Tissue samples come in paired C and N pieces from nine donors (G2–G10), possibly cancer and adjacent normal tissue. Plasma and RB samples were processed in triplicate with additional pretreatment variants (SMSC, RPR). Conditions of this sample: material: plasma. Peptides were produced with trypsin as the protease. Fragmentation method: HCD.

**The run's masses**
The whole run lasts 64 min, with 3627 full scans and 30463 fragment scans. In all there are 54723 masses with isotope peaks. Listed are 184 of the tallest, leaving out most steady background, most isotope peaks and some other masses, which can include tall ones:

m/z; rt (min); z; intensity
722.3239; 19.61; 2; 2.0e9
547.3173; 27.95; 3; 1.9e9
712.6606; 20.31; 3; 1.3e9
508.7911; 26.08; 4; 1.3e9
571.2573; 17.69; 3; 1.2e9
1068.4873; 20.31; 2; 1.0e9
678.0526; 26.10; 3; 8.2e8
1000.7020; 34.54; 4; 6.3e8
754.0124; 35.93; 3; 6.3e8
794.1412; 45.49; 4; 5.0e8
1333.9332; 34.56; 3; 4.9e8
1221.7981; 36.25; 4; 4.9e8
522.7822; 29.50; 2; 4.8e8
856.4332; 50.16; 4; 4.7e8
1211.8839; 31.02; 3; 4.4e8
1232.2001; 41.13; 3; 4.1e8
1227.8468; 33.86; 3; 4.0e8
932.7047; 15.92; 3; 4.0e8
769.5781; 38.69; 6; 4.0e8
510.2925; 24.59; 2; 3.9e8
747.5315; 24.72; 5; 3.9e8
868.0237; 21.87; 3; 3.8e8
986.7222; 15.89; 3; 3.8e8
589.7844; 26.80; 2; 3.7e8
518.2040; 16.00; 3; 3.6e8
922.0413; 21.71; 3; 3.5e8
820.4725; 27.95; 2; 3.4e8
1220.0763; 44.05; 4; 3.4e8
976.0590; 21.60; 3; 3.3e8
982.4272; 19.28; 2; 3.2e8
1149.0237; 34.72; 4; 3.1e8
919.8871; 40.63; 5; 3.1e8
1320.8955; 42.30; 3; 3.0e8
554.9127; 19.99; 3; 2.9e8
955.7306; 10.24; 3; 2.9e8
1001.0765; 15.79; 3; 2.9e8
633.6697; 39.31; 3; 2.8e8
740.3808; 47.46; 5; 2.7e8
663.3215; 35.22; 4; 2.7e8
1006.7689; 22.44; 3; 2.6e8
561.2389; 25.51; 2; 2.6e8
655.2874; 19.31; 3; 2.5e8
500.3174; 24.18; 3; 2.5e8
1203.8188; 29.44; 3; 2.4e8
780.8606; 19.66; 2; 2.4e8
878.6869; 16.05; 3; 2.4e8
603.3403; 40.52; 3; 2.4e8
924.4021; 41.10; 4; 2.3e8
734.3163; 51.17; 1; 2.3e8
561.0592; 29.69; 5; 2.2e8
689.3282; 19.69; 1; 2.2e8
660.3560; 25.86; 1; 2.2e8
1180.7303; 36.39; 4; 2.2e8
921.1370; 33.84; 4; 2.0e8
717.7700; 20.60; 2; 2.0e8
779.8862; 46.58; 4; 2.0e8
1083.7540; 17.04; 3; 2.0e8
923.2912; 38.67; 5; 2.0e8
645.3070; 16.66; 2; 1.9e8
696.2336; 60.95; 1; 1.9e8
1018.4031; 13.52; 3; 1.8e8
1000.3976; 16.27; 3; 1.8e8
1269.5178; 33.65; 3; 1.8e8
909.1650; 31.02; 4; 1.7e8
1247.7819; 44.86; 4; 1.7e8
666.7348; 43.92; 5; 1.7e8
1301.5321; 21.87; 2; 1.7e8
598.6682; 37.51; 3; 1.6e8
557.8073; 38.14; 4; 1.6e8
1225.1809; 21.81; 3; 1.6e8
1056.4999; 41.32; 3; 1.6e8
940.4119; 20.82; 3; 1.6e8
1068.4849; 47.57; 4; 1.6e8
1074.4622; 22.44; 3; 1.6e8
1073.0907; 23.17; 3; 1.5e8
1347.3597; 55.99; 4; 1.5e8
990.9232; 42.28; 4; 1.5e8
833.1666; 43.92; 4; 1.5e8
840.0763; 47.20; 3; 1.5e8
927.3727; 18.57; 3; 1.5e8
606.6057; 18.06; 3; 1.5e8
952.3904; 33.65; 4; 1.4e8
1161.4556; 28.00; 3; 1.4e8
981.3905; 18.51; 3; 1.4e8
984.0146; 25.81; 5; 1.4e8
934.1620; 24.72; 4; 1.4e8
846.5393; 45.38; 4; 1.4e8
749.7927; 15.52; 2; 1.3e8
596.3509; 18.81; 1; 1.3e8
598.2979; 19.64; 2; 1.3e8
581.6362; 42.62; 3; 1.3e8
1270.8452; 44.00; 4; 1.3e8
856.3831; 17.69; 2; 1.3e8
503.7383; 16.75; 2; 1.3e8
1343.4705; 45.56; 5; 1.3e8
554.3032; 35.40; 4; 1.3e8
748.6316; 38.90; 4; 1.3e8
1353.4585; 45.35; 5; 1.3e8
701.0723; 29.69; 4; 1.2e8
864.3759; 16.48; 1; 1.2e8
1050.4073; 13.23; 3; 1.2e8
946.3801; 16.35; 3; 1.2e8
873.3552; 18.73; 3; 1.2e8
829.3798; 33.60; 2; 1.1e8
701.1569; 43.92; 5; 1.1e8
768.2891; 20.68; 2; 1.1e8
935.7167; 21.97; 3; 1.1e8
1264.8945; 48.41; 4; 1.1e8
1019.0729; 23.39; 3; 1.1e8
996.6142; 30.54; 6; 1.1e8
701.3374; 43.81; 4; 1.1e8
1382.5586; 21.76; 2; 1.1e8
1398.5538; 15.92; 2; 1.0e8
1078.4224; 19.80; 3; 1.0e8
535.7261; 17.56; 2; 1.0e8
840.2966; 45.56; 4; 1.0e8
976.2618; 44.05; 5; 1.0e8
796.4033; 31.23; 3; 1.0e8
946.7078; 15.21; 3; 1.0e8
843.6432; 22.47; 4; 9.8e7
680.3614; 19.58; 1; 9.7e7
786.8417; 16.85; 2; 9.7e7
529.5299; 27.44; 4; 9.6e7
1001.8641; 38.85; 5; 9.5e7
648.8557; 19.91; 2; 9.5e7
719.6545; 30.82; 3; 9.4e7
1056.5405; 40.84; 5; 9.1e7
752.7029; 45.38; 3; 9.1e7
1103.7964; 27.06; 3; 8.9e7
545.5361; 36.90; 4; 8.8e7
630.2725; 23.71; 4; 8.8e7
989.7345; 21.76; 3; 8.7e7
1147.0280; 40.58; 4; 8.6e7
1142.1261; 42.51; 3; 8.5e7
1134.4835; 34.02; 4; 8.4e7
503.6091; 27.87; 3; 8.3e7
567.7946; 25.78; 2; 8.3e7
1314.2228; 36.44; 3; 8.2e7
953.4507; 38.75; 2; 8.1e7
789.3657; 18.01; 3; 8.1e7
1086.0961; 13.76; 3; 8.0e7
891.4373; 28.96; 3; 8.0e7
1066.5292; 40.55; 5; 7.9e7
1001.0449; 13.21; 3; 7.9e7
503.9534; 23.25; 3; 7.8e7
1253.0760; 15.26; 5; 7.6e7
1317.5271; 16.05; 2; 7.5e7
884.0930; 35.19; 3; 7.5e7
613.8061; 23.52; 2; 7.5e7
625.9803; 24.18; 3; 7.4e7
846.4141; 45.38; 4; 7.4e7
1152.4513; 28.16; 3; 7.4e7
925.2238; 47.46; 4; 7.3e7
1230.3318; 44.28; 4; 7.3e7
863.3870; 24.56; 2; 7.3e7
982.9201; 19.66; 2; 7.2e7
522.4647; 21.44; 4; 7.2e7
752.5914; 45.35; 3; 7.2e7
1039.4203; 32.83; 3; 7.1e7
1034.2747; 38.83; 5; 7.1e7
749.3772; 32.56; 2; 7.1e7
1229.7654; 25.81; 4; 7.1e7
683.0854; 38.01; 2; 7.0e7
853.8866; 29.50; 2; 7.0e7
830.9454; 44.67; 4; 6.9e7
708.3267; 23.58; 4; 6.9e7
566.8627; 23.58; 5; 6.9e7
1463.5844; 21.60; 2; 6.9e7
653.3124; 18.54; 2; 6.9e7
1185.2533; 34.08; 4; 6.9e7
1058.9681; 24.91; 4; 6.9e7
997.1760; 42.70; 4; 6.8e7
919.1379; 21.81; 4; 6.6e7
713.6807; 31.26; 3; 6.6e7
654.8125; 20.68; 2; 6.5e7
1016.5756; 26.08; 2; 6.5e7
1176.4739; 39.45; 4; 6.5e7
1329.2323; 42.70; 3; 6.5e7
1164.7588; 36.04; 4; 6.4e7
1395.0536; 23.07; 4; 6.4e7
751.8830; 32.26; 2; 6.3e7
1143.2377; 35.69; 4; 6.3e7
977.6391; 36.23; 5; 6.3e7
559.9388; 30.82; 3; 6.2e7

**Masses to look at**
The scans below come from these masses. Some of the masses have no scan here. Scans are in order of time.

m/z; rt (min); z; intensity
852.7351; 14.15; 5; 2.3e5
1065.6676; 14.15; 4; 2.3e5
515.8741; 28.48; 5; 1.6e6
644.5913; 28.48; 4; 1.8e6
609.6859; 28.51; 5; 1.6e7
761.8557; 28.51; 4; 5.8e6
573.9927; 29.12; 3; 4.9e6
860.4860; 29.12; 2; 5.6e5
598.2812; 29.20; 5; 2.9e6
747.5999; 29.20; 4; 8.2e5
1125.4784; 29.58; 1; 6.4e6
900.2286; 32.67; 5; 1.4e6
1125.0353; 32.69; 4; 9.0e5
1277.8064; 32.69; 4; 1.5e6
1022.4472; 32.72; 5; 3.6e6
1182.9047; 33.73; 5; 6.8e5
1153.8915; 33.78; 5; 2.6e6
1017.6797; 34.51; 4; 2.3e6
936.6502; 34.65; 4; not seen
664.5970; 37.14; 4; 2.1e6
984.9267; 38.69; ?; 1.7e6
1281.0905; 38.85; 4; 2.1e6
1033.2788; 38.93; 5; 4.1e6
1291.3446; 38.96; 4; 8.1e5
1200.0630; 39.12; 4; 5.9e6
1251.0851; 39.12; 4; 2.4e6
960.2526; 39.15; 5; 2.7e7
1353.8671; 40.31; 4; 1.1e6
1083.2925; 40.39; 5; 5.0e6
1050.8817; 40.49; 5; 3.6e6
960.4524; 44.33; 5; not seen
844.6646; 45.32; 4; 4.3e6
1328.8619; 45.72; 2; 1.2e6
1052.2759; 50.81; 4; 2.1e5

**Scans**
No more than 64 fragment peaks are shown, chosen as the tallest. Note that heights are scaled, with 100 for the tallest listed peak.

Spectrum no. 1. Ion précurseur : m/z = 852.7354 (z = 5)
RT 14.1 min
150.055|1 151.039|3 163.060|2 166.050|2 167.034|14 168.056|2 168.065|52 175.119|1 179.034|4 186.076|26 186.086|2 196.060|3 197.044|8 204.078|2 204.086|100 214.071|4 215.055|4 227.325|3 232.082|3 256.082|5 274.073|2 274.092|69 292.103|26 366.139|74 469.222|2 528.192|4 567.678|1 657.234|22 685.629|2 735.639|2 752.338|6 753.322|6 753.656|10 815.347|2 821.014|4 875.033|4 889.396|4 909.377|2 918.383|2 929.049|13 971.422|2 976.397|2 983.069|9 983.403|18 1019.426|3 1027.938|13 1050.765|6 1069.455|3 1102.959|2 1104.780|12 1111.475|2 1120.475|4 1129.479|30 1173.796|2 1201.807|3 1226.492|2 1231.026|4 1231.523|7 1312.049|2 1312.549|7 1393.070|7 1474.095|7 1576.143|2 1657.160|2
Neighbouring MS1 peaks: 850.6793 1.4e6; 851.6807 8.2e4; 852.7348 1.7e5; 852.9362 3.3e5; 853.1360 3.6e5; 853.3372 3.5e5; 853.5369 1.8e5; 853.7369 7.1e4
Rank 1: NGTGHGNSTHHGPEYMR with an N-glycan of composition HexNAc5Hex5NeuAc2 (+2407.852 Da); the site is not settled [90%]
Fragment ions:
HexNAc: 204.086
HexHexNAc: 366.139
NeuAc-H2O: 274.092
HexNAc-2H2O: 168.065
Y2²⁺: 1129.479
HexNAc-H2O: 186.076
NeuAc: 292.103
HexHexNAcNeuAc: 657.234
Y1²⁺: 1027.938
y6: 752.338
y13-NH3²⁺: 753.322
Hex2HexNAc: 528.192
y7: 889.396
y3: 469.222
Y1³⁺: 685.629
y1: 175.119

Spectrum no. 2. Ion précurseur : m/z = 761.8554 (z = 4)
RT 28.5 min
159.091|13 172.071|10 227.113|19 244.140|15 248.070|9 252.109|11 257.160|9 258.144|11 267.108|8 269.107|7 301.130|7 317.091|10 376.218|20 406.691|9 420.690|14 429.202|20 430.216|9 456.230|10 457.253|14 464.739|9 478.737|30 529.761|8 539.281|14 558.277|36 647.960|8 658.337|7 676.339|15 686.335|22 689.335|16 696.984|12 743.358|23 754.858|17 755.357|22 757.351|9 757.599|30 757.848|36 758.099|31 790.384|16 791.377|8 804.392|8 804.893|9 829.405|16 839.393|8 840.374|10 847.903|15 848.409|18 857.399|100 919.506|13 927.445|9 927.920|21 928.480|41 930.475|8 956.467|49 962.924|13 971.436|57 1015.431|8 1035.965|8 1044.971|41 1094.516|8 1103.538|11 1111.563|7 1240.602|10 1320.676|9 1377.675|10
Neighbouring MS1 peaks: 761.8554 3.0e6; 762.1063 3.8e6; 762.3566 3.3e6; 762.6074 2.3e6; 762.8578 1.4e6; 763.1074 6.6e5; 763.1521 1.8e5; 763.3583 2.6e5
Rank 1: SRWQQGNVFSC[Carbamidomethyl]SVMHEALHNHYTQK [99%]
Fragment ions:
b7: 857.399
y16²⁺: 971.436
b8: 956.467
y17²⁺: 1044.971
b4: 558.277
precursor-NH3⁴⁺ M+1: 757.848
precursor-NH3⁴⁺ M+2: 758.099
precursor-NH3⁴⁺: 757.599
b8²⁺: 478.737
b6: 743.358
b5: 686.335
y12²⁺ M+1: 755.357
y15²⁺: 927.920
y3: 376.218
b7²⁺: 429.202
b2-NH3: 227.113
y14²⁺ M+1: 848.409
y12²⁺: 754.858
y11²⁺: 689.335
a7: 829.405
y6: 790.384
b2: 244.140
y14²⁺: 847.903
y5: 676.339
b7-NH3²⁺: 420.690
y4: 539.281
y16-NH3²⁺: 962.924
imm. W: 159.091
y17³⁺: 696.984
int(HN): 252.109
b9: 1103.538
y2-NH3: 258.144
b7-NH3: 840.374
y11: 1377.675
y10: 1240.602
int(GN): 172.071
precursor-H2O⁴⁺: 757.351
y13²⁺ M+1: 804.893
int(SC[Carbamidomethyl]): 248.070
y7: 927.445
b3: 430.216
y2-H2O: 257.160
y17-H2O²⁺: 1035.965
b7-H2O: 839.393
int(HE): 267.108
y13²⁺: 804.392
y16³⁺: 647.960
y9: 1111.563
int(HY): 301.130
a5: 658.337
int(MH): 269.107

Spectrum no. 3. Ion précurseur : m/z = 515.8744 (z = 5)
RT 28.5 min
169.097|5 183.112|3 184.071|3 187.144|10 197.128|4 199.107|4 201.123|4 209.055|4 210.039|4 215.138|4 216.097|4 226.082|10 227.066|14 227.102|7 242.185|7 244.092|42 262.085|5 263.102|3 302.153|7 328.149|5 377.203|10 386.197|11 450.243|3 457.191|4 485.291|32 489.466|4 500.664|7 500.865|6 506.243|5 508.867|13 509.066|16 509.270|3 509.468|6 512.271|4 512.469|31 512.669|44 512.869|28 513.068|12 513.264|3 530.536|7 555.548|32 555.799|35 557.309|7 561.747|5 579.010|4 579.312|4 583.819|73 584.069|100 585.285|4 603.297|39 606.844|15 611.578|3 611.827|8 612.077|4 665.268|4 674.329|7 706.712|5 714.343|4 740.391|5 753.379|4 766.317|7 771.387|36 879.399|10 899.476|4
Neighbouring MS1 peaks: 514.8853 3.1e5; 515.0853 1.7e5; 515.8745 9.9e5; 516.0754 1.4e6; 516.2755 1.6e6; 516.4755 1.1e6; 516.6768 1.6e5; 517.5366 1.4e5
Rank 1: DQLTC[Carbamidomethyl]NKFDLKVTIKPAPETEK [99%]
Fragment ions:
precursor-NH3⁵⁺ M+1: 512.669
b2: 244.092
y5: 603.297
y7: 771.387
y13³⁺: 485.291
precursor-NH3⁵⁺: 512.469
precursor-NH3⁵⁺ M+2: 512.869
y11²⁺: 606.844
b2-NH3: 227.066
precursor-NH3⁵⁺ M+3: 513.068
y7²⁺: 386.197
y3: 377.203
b2-H2O: 226.082
y6: 674.329
y10²⁺: 557.309
y5²⁺: 302.153
y19³⁺: 740.391
int(PET): 328.149
b9²⁺: 561.747
y4: 506.243
y18³⁺: 706.712
int(PETE): 457.191
precursor-H2O⁵⁺: 512.271
y7-H2O: 753.379
a2: 216.097
y8: 899.476
y5-H2O: 585.285
y8²⁺: 450.243

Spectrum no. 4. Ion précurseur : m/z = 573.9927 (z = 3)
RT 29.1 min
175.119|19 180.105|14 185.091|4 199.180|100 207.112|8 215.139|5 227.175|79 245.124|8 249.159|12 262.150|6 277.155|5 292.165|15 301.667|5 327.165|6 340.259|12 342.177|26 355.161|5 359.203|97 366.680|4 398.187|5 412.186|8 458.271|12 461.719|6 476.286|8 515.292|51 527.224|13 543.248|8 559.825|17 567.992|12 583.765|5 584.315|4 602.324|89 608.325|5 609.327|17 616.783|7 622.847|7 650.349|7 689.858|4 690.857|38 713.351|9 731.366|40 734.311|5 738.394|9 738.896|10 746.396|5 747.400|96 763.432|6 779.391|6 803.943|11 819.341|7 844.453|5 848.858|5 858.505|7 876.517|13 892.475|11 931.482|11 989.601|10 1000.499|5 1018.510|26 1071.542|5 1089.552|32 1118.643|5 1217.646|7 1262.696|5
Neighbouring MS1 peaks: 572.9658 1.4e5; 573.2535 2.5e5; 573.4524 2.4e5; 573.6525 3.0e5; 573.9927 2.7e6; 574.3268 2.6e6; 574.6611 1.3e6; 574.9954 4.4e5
Rank 1: LLIYKASSLESGVPSR [99%]
Fragment ions:
a2: 199.180
y3: 359.203
y14²⁺: 747.400
y6: 602.324
b2: 227.175
y5: 515.292
y7: 731.366
y13²⁺: 690.857
y11: 1089.552
y3-NH3: 342.177
y10: 1018.510
y1: 175.119
y12²⁺: 609.327
b10²⁺: 559.825
int(YK): 292.165
y3²⁺: 180.105
b8: 876.517
b3: 340.259
int(IY-CO): 249.159
y4: 458.271
precursor-H2O³⁺: 567.992
y15²⁺: 803.943
y9: 931.482
b9: 989.601
y14-H2O²⁺ M+1: 738.896
y7-H2O: 713.351
y14-H2O²⁺: 738.394
int(IYKA): 476.286
y2-NH3: 245.124
b12-H2O²⁺: 622.847
y12: 1217.646
b8-H2O: 858.505
y2: 262.150
b12: 1262.696
y11-H2O: 1071.542
b10: 1118.643
int(IY): 277.155
y6²⁺: 301.667
y8: 844.453
y10-H2O: 1000.499
y6-H2O: 584.315
int(PS): 185.091

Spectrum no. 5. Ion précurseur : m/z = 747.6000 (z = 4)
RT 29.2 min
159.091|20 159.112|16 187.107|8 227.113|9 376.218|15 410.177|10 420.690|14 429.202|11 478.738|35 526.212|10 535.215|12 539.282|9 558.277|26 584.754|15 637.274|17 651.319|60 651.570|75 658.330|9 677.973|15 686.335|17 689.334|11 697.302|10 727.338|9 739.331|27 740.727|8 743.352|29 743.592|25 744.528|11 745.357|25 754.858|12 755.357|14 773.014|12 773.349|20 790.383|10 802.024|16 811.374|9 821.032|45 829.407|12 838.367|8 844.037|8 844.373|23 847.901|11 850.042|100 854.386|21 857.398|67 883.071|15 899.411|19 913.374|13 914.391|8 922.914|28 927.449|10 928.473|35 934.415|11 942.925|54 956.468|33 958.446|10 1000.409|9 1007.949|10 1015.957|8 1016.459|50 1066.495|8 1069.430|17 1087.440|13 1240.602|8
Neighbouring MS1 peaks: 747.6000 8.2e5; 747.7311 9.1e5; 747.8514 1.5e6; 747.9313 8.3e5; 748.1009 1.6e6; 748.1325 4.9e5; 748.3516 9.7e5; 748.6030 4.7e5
Relative to scan 2, the neutral mass is about 57.02 Da lighter. The peaks in common include scan 2's y3, y4, y6, y7, y10, y11²⁺, y12²⁺ and y14²⁺. Shifted by that mass, divided by the ion's charge: that scan's y15²⁺ to 899.411, y16²⁺ to 942.925, y17²⁺ to 1016.459, y17³⁺ to 677.973.
Rank 1: SRWQQGNVFSCSVMHEALHNHYTQK [99%]
Fragment ions:
b7: 857.398
y16²⁺: 942.925
y17²⁺: 1016.459
b8²⁺: 478.738
a8: 928.473
b8: 956.468
b6: 743.352
b4: 558.277
imm. W: 159.091
y6-NH3: 773.349
y15²⁺: 899.411
b5: 686.335
int(SV-CO): 159.112
y17³⁺: 677.973
y3: 376.218
y12²⁺ M+1: 755.357
b7-NH3²⁺: 420.690
a7: 829.407
y12²⁺: 754.858
y16-NH3²⁺: 934.415
b7²⁺: 429.202
y11²⁺: 689.334
y14²⁺: 847.901
y6: 790.383
y7: 927.449
y17-NH3²⁺: 1007.949
b2-NH3: 227.113
y4: 539.282
y5-H2O: 658.330
int(SV): 187.107
y10: 1240.602

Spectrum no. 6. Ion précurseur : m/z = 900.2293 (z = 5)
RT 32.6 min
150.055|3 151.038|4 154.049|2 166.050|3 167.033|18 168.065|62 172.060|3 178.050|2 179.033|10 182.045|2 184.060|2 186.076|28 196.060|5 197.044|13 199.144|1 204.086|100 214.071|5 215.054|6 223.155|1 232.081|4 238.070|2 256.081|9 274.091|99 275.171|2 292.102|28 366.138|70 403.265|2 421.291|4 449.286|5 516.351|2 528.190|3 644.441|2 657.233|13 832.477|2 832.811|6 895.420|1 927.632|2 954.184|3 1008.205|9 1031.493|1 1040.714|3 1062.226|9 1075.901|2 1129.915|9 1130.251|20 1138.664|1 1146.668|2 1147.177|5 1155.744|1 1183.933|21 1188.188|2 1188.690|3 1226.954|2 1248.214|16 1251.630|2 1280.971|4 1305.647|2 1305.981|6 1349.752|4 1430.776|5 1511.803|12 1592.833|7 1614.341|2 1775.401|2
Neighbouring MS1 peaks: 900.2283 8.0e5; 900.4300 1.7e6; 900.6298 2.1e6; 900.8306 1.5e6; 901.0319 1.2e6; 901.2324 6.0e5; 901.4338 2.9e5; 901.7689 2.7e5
Rank 1: VVLHPN[Glycan:HexNAc4Hex5NeuAc2]YSQVDIGLIKLKQK [90%]
Fragment ions:
HexNAc: 204.086
NeuAc-H2O: 274.091
HexHexNAc: 366.138
HexNAc-2H2O: 168.065
HexNAc-H2O: 186.076
NeuAc: 292.102
Y1²⁺: 1248.214
HexHexNAcNeuAc: 657.233
Y4²⁺: 1511.803
Y5³⁺: 1062.226
Y4³⁺: 1008.205
Y5²⁺: 1592.833
Y3²⁺: 1430.776
b4: 449.286
Y0²⁺ M+1: 1147.177
a4: 421.291
Y2²⁺: 1349.752
Y3³⁺: 954.184
y9: 1040.714
Hex2HexNAc: 528.190
Y0²⁺: 1146.668
y4: 516.351
y5: 644.441
Y1³⁺: 832.477
y3: 403.265
y8: 927.632
y2: 275.171
y10: 1155.744
b2: 199.144

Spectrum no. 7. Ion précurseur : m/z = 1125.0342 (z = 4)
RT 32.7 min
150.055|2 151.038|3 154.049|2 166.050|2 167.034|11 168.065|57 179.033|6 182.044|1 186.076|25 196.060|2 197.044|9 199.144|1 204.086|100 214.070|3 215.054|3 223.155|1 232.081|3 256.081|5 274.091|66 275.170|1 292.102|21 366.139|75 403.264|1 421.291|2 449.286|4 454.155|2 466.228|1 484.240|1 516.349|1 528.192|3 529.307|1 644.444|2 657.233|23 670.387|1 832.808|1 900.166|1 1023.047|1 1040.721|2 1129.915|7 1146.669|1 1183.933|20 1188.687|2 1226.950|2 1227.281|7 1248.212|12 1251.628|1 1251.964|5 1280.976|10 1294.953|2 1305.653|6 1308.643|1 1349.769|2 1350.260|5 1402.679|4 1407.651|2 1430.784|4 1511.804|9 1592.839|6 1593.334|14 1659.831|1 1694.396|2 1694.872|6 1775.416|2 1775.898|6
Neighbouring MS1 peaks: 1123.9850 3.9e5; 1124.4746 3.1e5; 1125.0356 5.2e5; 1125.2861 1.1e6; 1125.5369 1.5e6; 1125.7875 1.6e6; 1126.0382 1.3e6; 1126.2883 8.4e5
Rank 1: VVLHPN[Glycan:HexNAc4Hex5NeuAc2]YSQVDIGLIKLKQK [90%]
Fragment ions:
HexNAc: 204.086
HexHexNAc: 366.139
NeuAc-H2O: 274.091
HexNAc-2H2O: 168.065
HexNAc-H2O: 186.076
HexHexNAcNeuAc: 657.233
NeuAc: 292.102
Y5²⁺ M+1: 1593.334
Y1²⁺: 1248.212
Y4²⁺: 1511.804
Y5²⁺: 1592.839
b4: 449.286
Y3²⁺: 1430.784
Hex2HexNAc: 528.192
a4: 421.291
y9: 1040.721
y5: 644.444
Y0²⁺: 1146.669
y3: 403.264
y4: 516.349
Y2³⁺: 900.166
b2: 199.144
y2: 275.170

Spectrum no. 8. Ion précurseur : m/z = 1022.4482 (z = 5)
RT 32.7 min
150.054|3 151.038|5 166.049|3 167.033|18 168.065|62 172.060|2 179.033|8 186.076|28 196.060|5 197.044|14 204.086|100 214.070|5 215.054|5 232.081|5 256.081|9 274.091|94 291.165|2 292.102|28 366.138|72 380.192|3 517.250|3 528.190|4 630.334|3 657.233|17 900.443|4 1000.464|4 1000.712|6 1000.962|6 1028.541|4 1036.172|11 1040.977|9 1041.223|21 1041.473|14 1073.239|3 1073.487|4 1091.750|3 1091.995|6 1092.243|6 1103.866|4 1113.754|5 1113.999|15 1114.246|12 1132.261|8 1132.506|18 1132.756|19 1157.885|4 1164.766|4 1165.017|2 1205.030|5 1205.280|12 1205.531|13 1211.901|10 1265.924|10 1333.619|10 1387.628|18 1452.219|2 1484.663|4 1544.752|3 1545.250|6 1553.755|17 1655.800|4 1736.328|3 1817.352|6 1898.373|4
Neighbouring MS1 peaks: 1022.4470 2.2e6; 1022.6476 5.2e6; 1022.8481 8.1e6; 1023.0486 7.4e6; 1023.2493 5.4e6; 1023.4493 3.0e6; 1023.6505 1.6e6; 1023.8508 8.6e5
Rank 1: ELHHLQEQN[Glycan:HexNAc4Hex5NeuAc2]VSNAFLDKGEFYIGSK [90%]
Fragment ions:
HexNAc: 204.086
NeuAc-H2O: 274.091
HexHexNAc: 366.138
HexNAc-2H2O: 168.065
HexNAc-H2O: 186.076
NeuAc: 292.102
Y1²⁺: 1553.755
HexHexNAcNeuAc: 657.233
Y1³⁺: 1036.172
Y4³⁺: 1211.901
Y5³⁺: 1265.924
Y4²⁺: 1817.352
Y2³⁺: 1103.866
y9: 1028.541
Hex2HexNAc: 528.190
Y5²⁺: 1898.373
y8: 900.443
Y3³⁺: 1157.885
Y3²⁺: 1736.328
b3: 380.192
b5: 630.334
b4: 517.250
Y0²⁺: 1452.219
y3: 291.165

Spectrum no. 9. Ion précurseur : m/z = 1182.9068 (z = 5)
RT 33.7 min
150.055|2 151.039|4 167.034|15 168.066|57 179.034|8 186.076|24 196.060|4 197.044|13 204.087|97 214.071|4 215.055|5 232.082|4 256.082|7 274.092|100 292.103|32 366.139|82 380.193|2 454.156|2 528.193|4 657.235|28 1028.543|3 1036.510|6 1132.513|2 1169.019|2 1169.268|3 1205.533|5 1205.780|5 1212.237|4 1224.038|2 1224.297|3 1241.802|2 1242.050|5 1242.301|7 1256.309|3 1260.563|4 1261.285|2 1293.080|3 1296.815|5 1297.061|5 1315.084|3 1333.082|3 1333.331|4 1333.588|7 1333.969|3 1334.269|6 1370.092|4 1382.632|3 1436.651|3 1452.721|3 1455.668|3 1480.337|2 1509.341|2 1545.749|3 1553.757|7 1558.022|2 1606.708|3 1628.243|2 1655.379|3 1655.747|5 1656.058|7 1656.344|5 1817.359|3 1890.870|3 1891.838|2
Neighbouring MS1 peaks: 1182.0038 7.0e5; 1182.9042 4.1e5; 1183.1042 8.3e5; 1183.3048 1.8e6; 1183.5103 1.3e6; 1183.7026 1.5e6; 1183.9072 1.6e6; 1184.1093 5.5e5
Rank 1: unknown

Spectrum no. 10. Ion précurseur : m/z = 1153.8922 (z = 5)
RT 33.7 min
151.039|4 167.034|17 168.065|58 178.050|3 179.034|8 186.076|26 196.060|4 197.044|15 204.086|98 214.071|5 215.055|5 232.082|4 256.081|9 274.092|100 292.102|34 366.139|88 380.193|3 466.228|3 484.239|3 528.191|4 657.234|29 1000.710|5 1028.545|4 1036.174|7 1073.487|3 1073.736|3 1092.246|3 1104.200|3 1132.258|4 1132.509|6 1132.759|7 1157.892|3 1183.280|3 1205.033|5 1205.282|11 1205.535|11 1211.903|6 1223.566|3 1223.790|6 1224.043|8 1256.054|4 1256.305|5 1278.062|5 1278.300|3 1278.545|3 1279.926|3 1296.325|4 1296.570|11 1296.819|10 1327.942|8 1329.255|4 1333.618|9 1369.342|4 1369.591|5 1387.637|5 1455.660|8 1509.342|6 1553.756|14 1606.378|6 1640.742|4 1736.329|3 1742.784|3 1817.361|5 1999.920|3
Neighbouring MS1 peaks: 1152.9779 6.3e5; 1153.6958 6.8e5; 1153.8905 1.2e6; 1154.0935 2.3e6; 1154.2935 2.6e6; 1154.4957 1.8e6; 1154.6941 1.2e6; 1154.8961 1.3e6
Rank 1: unidentified

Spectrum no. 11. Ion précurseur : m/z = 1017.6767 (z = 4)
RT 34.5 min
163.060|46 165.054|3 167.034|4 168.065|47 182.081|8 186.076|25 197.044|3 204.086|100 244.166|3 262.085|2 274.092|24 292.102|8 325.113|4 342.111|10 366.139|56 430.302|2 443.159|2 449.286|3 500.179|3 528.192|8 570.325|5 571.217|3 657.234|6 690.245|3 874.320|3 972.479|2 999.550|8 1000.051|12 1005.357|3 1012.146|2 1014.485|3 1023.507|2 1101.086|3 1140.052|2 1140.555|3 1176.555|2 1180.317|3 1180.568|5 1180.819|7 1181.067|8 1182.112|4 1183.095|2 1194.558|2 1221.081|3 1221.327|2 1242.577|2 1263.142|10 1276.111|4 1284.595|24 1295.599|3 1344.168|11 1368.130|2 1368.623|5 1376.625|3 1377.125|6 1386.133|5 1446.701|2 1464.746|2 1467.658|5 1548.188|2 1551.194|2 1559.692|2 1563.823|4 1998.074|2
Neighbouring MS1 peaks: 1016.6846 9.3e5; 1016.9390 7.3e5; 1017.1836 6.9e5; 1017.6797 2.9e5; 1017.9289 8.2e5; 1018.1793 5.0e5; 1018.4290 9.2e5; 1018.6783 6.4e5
Rank 1: STGKPTLYNVSLVMSDTAGTC[Carbamidomethyl]Y, glycosylated (about 1703 Da of glycan, composition uncertain) [90%]
Fragment ions:
HexNAc: 204.086
HexHexNAc: 366.139
HexNAc-2H2O: 168.065
HexNAc-H2O: 186.076
Y1²⁺: 1284.595
y2: 342.111
Hex2HexNAc: 528.192
y1: 182.081
Y2²⁺: 1386.133
y9: 1005.357
y8: 874.320
y4: 500.179
y5: 571.217
Y4²⁺: 1548.188
y3: 443.159
int(TC[Carbamidomethyl]): 262.085

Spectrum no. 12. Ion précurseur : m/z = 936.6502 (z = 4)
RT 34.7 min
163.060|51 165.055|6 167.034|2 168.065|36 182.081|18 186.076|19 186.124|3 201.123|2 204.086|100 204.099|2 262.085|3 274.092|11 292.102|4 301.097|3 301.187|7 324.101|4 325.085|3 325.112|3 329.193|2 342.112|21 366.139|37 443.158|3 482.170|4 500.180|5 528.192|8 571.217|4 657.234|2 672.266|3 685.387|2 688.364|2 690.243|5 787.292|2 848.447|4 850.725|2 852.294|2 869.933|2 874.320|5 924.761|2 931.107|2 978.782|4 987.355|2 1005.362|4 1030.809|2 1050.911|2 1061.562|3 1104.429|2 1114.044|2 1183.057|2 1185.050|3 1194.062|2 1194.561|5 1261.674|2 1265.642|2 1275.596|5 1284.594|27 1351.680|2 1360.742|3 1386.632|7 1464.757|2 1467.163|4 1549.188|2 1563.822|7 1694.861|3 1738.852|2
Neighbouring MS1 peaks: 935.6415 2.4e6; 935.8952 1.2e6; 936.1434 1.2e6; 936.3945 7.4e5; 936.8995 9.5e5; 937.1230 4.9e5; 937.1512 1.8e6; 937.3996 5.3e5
Rank 1: STGKPTLYNVSLVMSDTAGTC[Carbamidomethyl]Y, glycosylated (about 1378 Da of glycan, composition uncertain) [90%]
Fragment ions:
HexNAc: 204.086
HexHexNAc: 366.139
HexNAc-2H2O: 168.065
Y1²⁺: 1284.594
y2: 342.112
HexNAc-H2O: 186.076
y1: 182.081
Hex2HexNAc: 528.192
y4: 500.180
y8: 874.320
y9: 1005.362
Y3²⁺: 1467.163
y4-H2O: 482.170
b8: 848.447
y5: 571.217
y2-H2O: 324.101
int(GK): 186.124
y3: 443.158
b10: 1061.562
b13: 1360.742
y6: 672.266
int(TC[Carbamidomethyl]): 262.085
b7: 685.387
y9-H2O: 987.355
y10: 1104.429
int(SL): 201.123
Y0²⁺: 1183.057
y7: 787.292
int(PTLYNV): 688.364
b12: 1261.674

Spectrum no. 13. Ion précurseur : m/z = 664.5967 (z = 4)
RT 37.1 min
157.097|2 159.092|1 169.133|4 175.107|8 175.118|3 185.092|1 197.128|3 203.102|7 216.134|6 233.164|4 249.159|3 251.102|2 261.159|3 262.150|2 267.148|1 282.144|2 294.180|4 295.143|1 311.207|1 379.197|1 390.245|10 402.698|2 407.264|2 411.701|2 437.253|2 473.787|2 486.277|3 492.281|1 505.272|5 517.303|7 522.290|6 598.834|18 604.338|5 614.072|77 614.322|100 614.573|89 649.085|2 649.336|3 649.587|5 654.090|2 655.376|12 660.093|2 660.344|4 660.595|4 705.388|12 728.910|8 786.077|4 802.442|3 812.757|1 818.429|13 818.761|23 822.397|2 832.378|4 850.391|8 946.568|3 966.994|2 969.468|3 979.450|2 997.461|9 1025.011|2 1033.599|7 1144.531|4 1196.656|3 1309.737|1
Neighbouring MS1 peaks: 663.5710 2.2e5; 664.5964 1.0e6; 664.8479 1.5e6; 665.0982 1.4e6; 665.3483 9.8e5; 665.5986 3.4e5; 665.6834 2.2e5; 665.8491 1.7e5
Rank 1: TTPPVLD[Dehydrated]SDGSFFLYSKLTVDKSR [35%]; or TTPPVLDSD[Dehydrated]GSFFLYSKLTVDKSR [35%]; or TTPPVLDS[Dehydrated]DGSFFLYSKLTVDKSR [5%]; or TTPPVLDSDGS[Dehydrated]FFLYSKLTVDKSR [5%]; or anything else [20%]
The peaks do not settle the modification site.
Fragment ions for the first candidate:
y22⁴⁺ M+1: 614.322
y22⁴⁺ M+2: 614.573
y22⁴⁺: 614.072
y22³⁺ M+1: 818.761
y10²⁺: 598.834
y22³⁺: 818.429
y6: 705.388
y11²⁺: 655.376
y3: 390.245
a2: 175.107
y12²⁺: 728.910
b2: 203.102
y9²⁺: 517.303
y9: 1033.599
y5: 604.338
y4: 505.272
int(PPV): 294.180
y21³⁺: 786.077
precursor-NH3⁴⁺: 660.344
precursor-NH3⁴⁺ M+1: 660.595
y12³⁺: 486.277
y1: 175.118
y8: 946.568
y13²⁺: 802.442
y10: 1196.656
int(PPVL): 407.264
precursor-H2O⁴⁺: 660.093
y8²⁺: 473.787
y11³⁺: 437.253
b3-H2O: 282.144
b18-H2O²⁺: 966.994
y2: 262.150
int(LYSK): 492.281
b4-H2O: 379.197
y11: 1309.737
b2-H2O: 185.092

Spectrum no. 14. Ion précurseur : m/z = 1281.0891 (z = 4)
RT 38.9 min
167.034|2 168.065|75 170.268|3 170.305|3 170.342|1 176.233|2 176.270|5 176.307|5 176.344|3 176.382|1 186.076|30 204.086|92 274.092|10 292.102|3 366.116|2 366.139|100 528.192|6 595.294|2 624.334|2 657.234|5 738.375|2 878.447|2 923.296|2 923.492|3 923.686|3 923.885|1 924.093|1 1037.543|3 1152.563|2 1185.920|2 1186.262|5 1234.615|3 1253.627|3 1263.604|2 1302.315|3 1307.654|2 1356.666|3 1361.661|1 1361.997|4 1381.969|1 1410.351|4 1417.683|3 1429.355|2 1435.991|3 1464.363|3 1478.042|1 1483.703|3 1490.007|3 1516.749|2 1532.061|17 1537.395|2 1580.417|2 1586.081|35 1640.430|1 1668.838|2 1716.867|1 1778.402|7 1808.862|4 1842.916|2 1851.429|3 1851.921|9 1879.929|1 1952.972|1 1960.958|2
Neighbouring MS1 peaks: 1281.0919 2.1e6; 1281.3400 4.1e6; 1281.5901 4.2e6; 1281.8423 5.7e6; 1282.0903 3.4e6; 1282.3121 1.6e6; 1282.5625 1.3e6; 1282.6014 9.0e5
Rank 1: EEQFNSTFRVVSVLTVVHQDWLNGKEYK carrying about 1769 Da of N-glycan of unsettled composition [90%]
Fragment ions:
HexHexNAc: 366.139
HexNAc: 204.086
HexNAc-2H2O: 168.065
HexNAc-H2O: 186.076
Y1+Fuc²⁺ M+1: 1851.921
Y1²⁺: 1778.402
Hex2HexNAc: 528.192
Y1³⁺ M+1: 1186.262
Y4³⁺ M+1: 1361.997
y8: 1037.543
Y2+Fuc³⁺: 1302.315
Y1+Fuc³⁺: 1234.615
Y1+Fuc²⁺: 1851.429
b23-NH3²⁺: 1356.666
Y2³⁺: 1253.627
y11: 1417.683
Y3²⁺: 1960.958
y6: 738.375
Y1³⁺: 1185.920
y10-NH3: 1263.604
y12: 1516.749
y5: 624.334
y9: 1152.563
Y2²⁺: 1879.929
Y2+Fuc²⁺: 1952.972
Y4³⁺: 1361.661
y14: 1716.867

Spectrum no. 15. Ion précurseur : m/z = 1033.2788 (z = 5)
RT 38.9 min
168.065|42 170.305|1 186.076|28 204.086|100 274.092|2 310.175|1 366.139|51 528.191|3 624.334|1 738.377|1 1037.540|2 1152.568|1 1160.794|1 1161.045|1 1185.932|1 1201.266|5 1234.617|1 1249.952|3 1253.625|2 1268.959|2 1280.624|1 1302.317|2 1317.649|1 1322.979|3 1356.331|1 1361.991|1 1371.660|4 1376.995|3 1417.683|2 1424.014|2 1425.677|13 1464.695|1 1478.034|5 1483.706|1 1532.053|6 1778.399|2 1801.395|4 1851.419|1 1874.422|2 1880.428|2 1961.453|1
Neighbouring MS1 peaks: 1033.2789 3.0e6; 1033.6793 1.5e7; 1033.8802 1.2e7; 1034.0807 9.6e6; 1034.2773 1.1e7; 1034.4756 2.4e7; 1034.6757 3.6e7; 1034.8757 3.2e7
Rank 1: EEQFN[Glycan:HexNAc5Hex4Fuc1]STFRVVSVLTVVHQDWLNGKEYK [90%]
Fragment ions:
HexNAc: 204.086
HexHexNAc: 366.139
HexNAc-2H2O: 168.065
HexNAc-H2O: 186.076
Hex2HexNAc: 528.191
y8: 1037.540
Y1²⁺: 1778.399
Y2+Fuc³⁺: 1302.317
y11: 1417.683
Y2³⁺: 1253.625
Y1+Fuc²⁺: 1851.419
Y1+Fuc³⁺: 1234.617
Y1³⁺: 1185.932
y9: 1152.568
y6: 738.377
y5: 624.334
y10: 1280.624
y2: 310.175

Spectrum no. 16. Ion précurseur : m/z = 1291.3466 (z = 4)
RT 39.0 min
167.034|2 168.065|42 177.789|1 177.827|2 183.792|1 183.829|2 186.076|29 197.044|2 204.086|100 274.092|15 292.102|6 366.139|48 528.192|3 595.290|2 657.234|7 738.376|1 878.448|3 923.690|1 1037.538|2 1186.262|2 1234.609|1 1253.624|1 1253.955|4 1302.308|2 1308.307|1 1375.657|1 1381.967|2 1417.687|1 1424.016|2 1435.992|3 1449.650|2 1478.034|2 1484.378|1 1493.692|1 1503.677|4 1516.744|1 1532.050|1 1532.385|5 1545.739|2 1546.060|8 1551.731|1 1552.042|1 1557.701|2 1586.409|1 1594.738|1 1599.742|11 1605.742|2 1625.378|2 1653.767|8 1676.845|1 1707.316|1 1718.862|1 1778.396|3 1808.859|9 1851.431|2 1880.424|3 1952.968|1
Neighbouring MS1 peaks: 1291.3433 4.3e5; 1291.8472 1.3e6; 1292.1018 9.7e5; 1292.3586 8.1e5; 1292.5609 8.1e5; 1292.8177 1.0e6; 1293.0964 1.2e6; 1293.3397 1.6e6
Rank 1: unassigned

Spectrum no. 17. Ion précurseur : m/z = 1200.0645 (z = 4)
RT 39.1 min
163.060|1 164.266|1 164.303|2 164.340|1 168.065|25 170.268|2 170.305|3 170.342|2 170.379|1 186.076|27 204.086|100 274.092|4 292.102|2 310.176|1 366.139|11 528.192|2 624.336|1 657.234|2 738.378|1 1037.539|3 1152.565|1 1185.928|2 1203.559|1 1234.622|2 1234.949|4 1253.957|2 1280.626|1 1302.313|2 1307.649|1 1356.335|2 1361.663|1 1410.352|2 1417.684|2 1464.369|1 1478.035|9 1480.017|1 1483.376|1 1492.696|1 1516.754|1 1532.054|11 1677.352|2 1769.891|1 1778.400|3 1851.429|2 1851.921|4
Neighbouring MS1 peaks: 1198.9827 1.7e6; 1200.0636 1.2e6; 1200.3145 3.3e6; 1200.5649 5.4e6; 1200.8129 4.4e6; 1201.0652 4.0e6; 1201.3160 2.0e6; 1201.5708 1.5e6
Rank 1: EEQFNSTFRVVSVLTVVHQDWLNGKEYK with an N-glycan of about 1445 Da, composition not settled [90%]
Fragment ions:
HexNAc: 204.086
HexNAc-H2O: 186.076
HexNAc-2H2O: 168.065
HexHexNAc: 366.139
Y1+Fuc²⁺ M+1: 1851.921
Y1+Fuc³⁺ M+1: 1234.949
Y1²⁺: 1778.400
y8: 1037.539
y11: 1417.684
Y1³⁺: 1185.928
Hex2HexNAc: 528.192
Y1+Fuc²⁺: 1851.429
Y1+Fuc³⁺: 1234.622
Y2+Fuc³⁺: 1302.313
y6: 738.378
y12: 1516.754
Y4³⁺: 1361.663
y2: 310.176
Y3³⁺: 1307.649
y5: 624.336
y10: 1280.626
y9: 1152.565

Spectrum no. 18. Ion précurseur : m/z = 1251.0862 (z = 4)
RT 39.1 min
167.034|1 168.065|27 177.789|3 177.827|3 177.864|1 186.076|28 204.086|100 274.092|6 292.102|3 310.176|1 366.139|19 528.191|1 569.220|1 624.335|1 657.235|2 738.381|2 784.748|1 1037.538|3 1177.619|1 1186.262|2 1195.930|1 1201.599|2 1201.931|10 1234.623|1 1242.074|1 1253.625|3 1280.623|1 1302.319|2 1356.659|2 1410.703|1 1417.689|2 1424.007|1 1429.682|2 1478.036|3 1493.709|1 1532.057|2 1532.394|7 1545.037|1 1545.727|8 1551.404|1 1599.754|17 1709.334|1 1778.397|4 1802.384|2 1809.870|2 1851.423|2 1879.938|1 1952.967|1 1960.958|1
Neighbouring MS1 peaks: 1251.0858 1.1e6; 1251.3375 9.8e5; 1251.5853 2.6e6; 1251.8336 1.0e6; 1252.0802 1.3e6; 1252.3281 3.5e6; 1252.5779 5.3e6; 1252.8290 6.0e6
Rank 1: EEQFNSTFRVVSVLTVVHQDWLNGKEYK carrying about 1648 Da of N-glycan of unsettled composition, taking the precursor as the M+1 isotope peak [90%]
Fragment ions:
HexNAc: 204.086
HexNAc-H2O: 186.076
HexNAc-2H2O: 168.065
HexHexNAc: 366.139
Y1²⁺: 1778.397
Y2³⁺: 1253.625
y8: 1037.538
y11: 1417.689
Y1+Fuc²⁺: 1851.423
Y2+Fuc³⁺: 1302.319
y6: 738.381
b23-NH3²⁺: 1356.659
Y2+Fuc²⁺: 1952.967
y10: 1280.623
Hex2HexNAc: 528.191
y5: 624.335
y2: 310.176
Y1+Fuc³⁺: 1234.623
Y2²⁺: 1879.938
Y3²⁺: 1960.958

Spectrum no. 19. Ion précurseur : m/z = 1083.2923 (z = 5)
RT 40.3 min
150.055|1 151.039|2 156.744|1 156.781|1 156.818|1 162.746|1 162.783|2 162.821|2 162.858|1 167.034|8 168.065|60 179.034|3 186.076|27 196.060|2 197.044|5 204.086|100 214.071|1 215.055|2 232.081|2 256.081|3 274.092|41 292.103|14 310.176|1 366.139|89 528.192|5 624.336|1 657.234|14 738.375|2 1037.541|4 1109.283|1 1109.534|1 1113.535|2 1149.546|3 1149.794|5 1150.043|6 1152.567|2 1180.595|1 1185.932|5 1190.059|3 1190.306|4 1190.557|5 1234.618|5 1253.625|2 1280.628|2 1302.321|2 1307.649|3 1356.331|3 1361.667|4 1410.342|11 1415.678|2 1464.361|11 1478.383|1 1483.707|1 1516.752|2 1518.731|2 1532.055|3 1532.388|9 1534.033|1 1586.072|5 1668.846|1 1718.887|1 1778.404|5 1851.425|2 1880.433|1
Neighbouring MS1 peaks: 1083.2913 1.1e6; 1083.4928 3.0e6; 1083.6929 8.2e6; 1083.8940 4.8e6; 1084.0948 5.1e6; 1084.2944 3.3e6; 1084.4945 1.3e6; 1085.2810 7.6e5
Rank 1: EEQFN[Glycan:HexNAc4Hex5Fuc1NeuAc1]STFRVVSVLTVVHQDWLNGKEYK [90%]
Fragment ions:
HexNAc: 204.086
HexHexNAc: 366.139
HexNAc-2H2O: 168.065
NeuAc-H2O: 274.092
HexNAc-H2O: 186.076
NeuAc: 292.103
HexHexNAcNeuAc: 657.234
Y1²⁺: 1778.404
Y1+Fuc³⁺: 1234.618
Hex2HexNAc: 528.192
Y1³⁺: 1185.932
y8: 1037.541
Y4³⁺: 1361.667
Y3³⁺: 1307.649
Y1+Fuc²⁺: 1851.425
y10: 1280.628
y6: 738.375
Y2³⁺: 1253.625
Y5³⁺: 1415.678
y12: 1516.752
y9: 1152.567
y2: 310.176
y5: 624.336

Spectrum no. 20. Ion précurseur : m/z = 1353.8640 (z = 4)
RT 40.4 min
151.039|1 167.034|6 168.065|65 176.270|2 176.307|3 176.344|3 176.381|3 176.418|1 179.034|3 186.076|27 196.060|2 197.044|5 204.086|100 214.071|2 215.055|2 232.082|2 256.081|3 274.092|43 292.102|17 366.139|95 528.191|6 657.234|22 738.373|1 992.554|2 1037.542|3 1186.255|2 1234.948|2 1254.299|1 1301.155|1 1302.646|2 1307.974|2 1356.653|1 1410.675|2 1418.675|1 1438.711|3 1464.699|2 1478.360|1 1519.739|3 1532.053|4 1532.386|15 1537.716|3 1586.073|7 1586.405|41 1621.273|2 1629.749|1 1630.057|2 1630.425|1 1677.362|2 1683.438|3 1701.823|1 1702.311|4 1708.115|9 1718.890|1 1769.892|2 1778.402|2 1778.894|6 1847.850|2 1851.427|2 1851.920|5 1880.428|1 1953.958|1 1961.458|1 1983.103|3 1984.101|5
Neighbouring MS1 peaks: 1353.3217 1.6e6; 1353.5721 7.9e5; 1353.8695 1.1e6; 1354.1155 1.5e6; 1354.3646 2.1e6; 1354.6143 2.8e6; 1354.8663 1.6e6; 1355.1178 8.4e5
Rank 1: no reliable match

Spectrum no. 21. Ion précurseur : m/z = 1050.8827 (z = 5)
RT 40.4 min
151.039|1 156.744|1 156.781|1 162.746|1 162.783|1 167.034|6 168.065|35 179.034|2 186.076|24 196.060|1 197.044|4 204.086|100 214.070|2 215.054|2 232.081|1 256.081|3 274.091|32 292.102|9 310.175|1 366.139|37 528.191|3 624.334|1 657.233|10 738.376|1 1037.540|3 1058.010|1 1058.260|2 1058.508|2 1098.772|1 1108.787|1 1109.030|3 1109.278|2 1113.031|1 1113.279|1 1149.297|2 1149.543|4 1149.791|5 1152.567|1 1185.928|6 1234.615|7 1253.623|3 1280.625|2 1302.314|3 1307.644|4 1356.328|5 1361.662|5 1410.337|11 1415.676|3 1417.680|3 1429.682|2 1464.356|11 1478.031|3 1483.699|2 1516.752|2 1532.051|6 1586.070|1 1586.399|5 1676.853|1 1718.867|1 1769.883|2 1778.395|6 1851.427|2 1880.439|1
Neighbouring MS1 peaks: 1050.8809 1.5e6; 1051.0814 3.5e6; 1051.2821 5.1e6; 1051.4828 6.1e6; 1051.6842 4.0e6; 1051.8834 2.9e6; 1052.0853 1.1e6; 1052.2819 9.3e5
Rank 1: EEQFN[Glycan:HexNAc4Hex4Fuc1NeuAc1]STFRVVSVLTVVHQDWLNGKEYK [90%]
Fragment ions:
HexNAc: 204.086
HexHexNAc: 366.139
HexNAc-2H2O: 168.065
NeuAc-H2O: 274.091
HexNAc-H2O: 186.076
HexHexNAcNeuAc: 657.233
NeuAc: 292.102
Y1+Fuc³⁺: 1234.615
Y1³⁺: 1185.928
Y1²⁺: 1778.395
Y4³⁺: 1361.662
Y3³⁺: 1307.644
Hex2HexNAc: 528.191
Y2³⁺: 1253.623
Y5³⁺: 1415.676
y11: 1417.680
y8: 1037.540
Y2+Fuc³⁺: 1302.314
Y1+Fuc²⁺: 1851.427
y10: 1280.625
y12: 1516.752
y6: 738.376
Y0²⁺: 1676.853
y9: 1152.567
y2: 310.175
y5: 624.334

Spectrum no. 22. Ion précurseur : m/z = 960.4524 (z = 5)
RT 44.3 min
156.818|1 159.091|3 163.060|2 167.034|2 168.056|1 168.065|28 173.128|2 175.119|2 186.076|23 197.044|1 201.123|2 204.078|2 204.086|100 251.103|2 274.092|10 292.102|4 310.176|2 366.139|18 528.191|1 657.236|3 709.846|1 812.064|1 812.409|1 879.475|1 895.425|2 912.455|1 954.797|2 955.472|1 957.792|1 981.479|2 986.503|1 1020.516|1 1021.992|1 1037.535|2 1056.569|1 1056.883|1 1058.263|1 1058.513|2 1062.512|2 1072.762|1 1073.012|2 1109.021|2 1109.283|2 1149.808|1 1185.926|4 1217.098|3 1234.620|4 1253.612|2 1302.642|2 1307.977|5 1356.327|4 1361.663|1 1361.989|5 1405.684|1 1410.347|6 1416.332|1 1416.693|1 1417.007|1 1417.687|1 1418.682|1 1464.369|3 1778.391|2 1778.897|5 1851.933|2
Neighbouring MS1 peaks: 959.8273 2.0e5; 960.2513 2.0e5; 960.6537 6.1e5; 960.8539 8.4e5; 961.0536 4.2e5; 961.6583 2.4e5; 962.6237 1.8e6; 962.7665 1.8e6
Rank 1: unknown

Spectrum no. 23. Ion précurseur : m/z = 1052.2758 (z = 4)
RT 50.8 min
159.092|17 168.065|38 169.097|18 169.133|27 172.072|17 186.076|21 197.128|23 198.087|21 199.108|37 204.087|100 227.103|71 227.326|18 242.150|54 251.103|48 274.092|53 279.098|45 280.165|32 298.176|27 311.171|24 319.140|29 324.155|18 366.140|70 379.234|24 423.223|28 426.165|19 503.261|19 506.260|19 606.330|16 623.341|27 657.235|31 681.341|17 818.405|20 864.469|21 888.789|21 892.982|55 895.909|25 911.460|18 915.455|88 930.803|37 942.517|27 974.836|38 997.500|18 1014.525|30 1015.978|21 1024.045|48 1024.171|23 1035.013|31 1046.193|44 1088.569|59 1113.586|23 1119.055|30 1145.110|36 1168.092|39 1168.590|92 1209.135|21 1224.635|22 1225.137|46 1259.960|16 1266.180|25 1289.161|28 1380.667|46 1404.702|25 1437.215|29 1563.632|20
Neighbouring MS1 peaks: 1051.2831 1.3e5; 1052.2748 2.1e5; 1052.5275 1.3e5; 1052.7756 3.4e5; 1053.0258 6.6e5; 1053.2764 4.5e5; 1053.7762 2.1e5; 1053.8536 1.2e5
Rank 1: GNFLAANDQELDC[Carbamidomethyl]DILQLEYVGGISMLIVVPHKMSGMK [90%]
Fragment ions:
y8: 915.455
y20²⁺: 1088.569
y17²⁺: 892.982
y19²⁺: 1024.045
y21²⁺: 1145.110
y9: 1014.525
b3: 319.140
y18²⁺: 942.517
y10: 1113.586
y16²⁺: 864.469
y22²⁺: 1209.135
b14: 1563.632
y7: 818.405
b5: 503.261
y9-NH3: 997.500
y6: 681.341
b2: 172.072

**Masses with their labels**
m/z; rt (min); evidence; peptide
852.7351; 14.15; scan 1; NGTGHGNSTHHGPEYMR with an N-glycan of composition HexNAc5Hex5NeuAc2 (+2407.852 Da); the site is not settled
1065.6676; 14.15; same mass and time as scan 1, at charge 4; NGTGHGNSTHHGPEYMR and an N-glycan of composition HexNAc5Hex5NeuAc2 (+2407.852 Da), position not fixed by the fragments
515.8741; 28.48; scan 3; DQLTC[Carbamidomethyl]NKFDLKVTIKPAPETEK
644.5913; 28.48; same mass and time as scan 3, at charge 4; DQLTC[Carbamidomethyl]NKFDLKVTIKPAPETEK
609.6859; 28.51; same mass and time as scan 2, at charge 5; SRWQQGNVFSC[Carbamidomethyl]SVMHEALHNHYTQK
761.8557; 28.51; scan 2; SRWQQGNVFSC[Carbamidomethyl]SVMHEALHNHYTQK
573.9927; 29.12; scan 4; LLIYKASSLESGVPSR
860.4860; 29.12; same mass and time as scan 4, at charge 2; LLIYKASSLESGVPSR
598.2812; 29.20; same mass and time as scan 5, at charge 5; SRWQQGNVFSCSVMHEALHNHYTQK
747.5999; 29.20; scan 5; SRWQQGNVFSCSVMHEALHNHYTQK
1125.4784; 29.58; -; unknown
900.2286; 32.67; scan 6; VVLHPN[Glycan:HexNAc4Hex5NeuAc2]YSQVDIGLIKLKQK
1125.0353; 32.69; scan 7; VVLHPN[Glycan:HexNAc4Hex5NeuAc2]YSQVDIGLIKLKQK
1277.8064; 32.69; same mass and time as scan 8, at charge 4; ELHHLQEQN[Glycan:HexNAc4Hex5NeuAc2]VSNAFLDKGEFYIGSK
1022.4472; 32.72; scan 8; ELHHLQEQN[Glycan:HexNAc4Hex5NeuAc2]VSNAFLDKGEFYIGSK
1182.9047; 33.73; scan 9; unknown
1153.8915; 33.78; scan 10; unknown
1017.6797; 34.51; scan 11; STGKPTLYNVSLVMSDTAGTC[Carbamidomethyl]Y plus an N-glycan near 1703 Da; its composition is open
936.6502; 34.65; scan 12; STGKPTLYNVSLVMSDTAGTC[Carbamidomethyl]Y, glycosylated (about 1378 Da of glycan, composition uncertain)
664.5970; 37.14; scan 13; TTPPVLD[Dehydrated]SDGSFFLYSKLTVDKSR (site uncertain)
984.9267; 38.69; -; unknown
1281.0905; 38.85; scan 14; EEQFNSTFRVVSVLTVVHQDWLNGKEYK, glycosylated (about 1769 Da of glycan, composition uncertain)
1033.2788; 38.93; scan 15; EEQFN[Glycan:HexNAc5Hex4Fuc1]STFRVVSVLTVVHQDWLNGKEYK
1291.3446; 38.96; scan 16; unknown
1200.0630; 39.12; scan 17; EEQFNSTFRVVSVLTVVHQDWLNGKEYK, glycosylated (about 1445 Da of glycan, composition uncertain)
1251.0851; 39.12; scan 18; EEQFNSTFRVVSVLTVVHQDWLNGKEYK, glycosylated (about 1648 Da of glycan, composition uncertain), taking the precursor as the M+1 isotope peak
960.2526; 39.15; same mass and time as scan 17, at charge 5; EEQFNSTFRVVSVLTVVHQDWLNGKEYK, glycosylated (about 1445 Da of glycan, composition uncertain)
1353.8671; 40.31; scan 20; unknown
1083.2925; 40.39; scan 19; EEQFN[Glycan:HexNAc4Hex5Fuc1NeuAc1]STFRVVSVLTVVHQDWLNGKEYK
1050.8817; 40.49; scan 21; EEQFN[Glycan:HexNAc4Hex4Fuc1NeuAc1]STFRVVSVLTVVHQDWLNGKEYK
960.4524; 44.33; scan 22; unknown
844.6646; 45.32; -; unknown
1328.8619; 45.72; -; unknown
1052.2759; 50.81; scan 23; GNFLAANDQELDC[Carbamidomethyl]DILQLEYVGGISMLIVVPHKMSGMK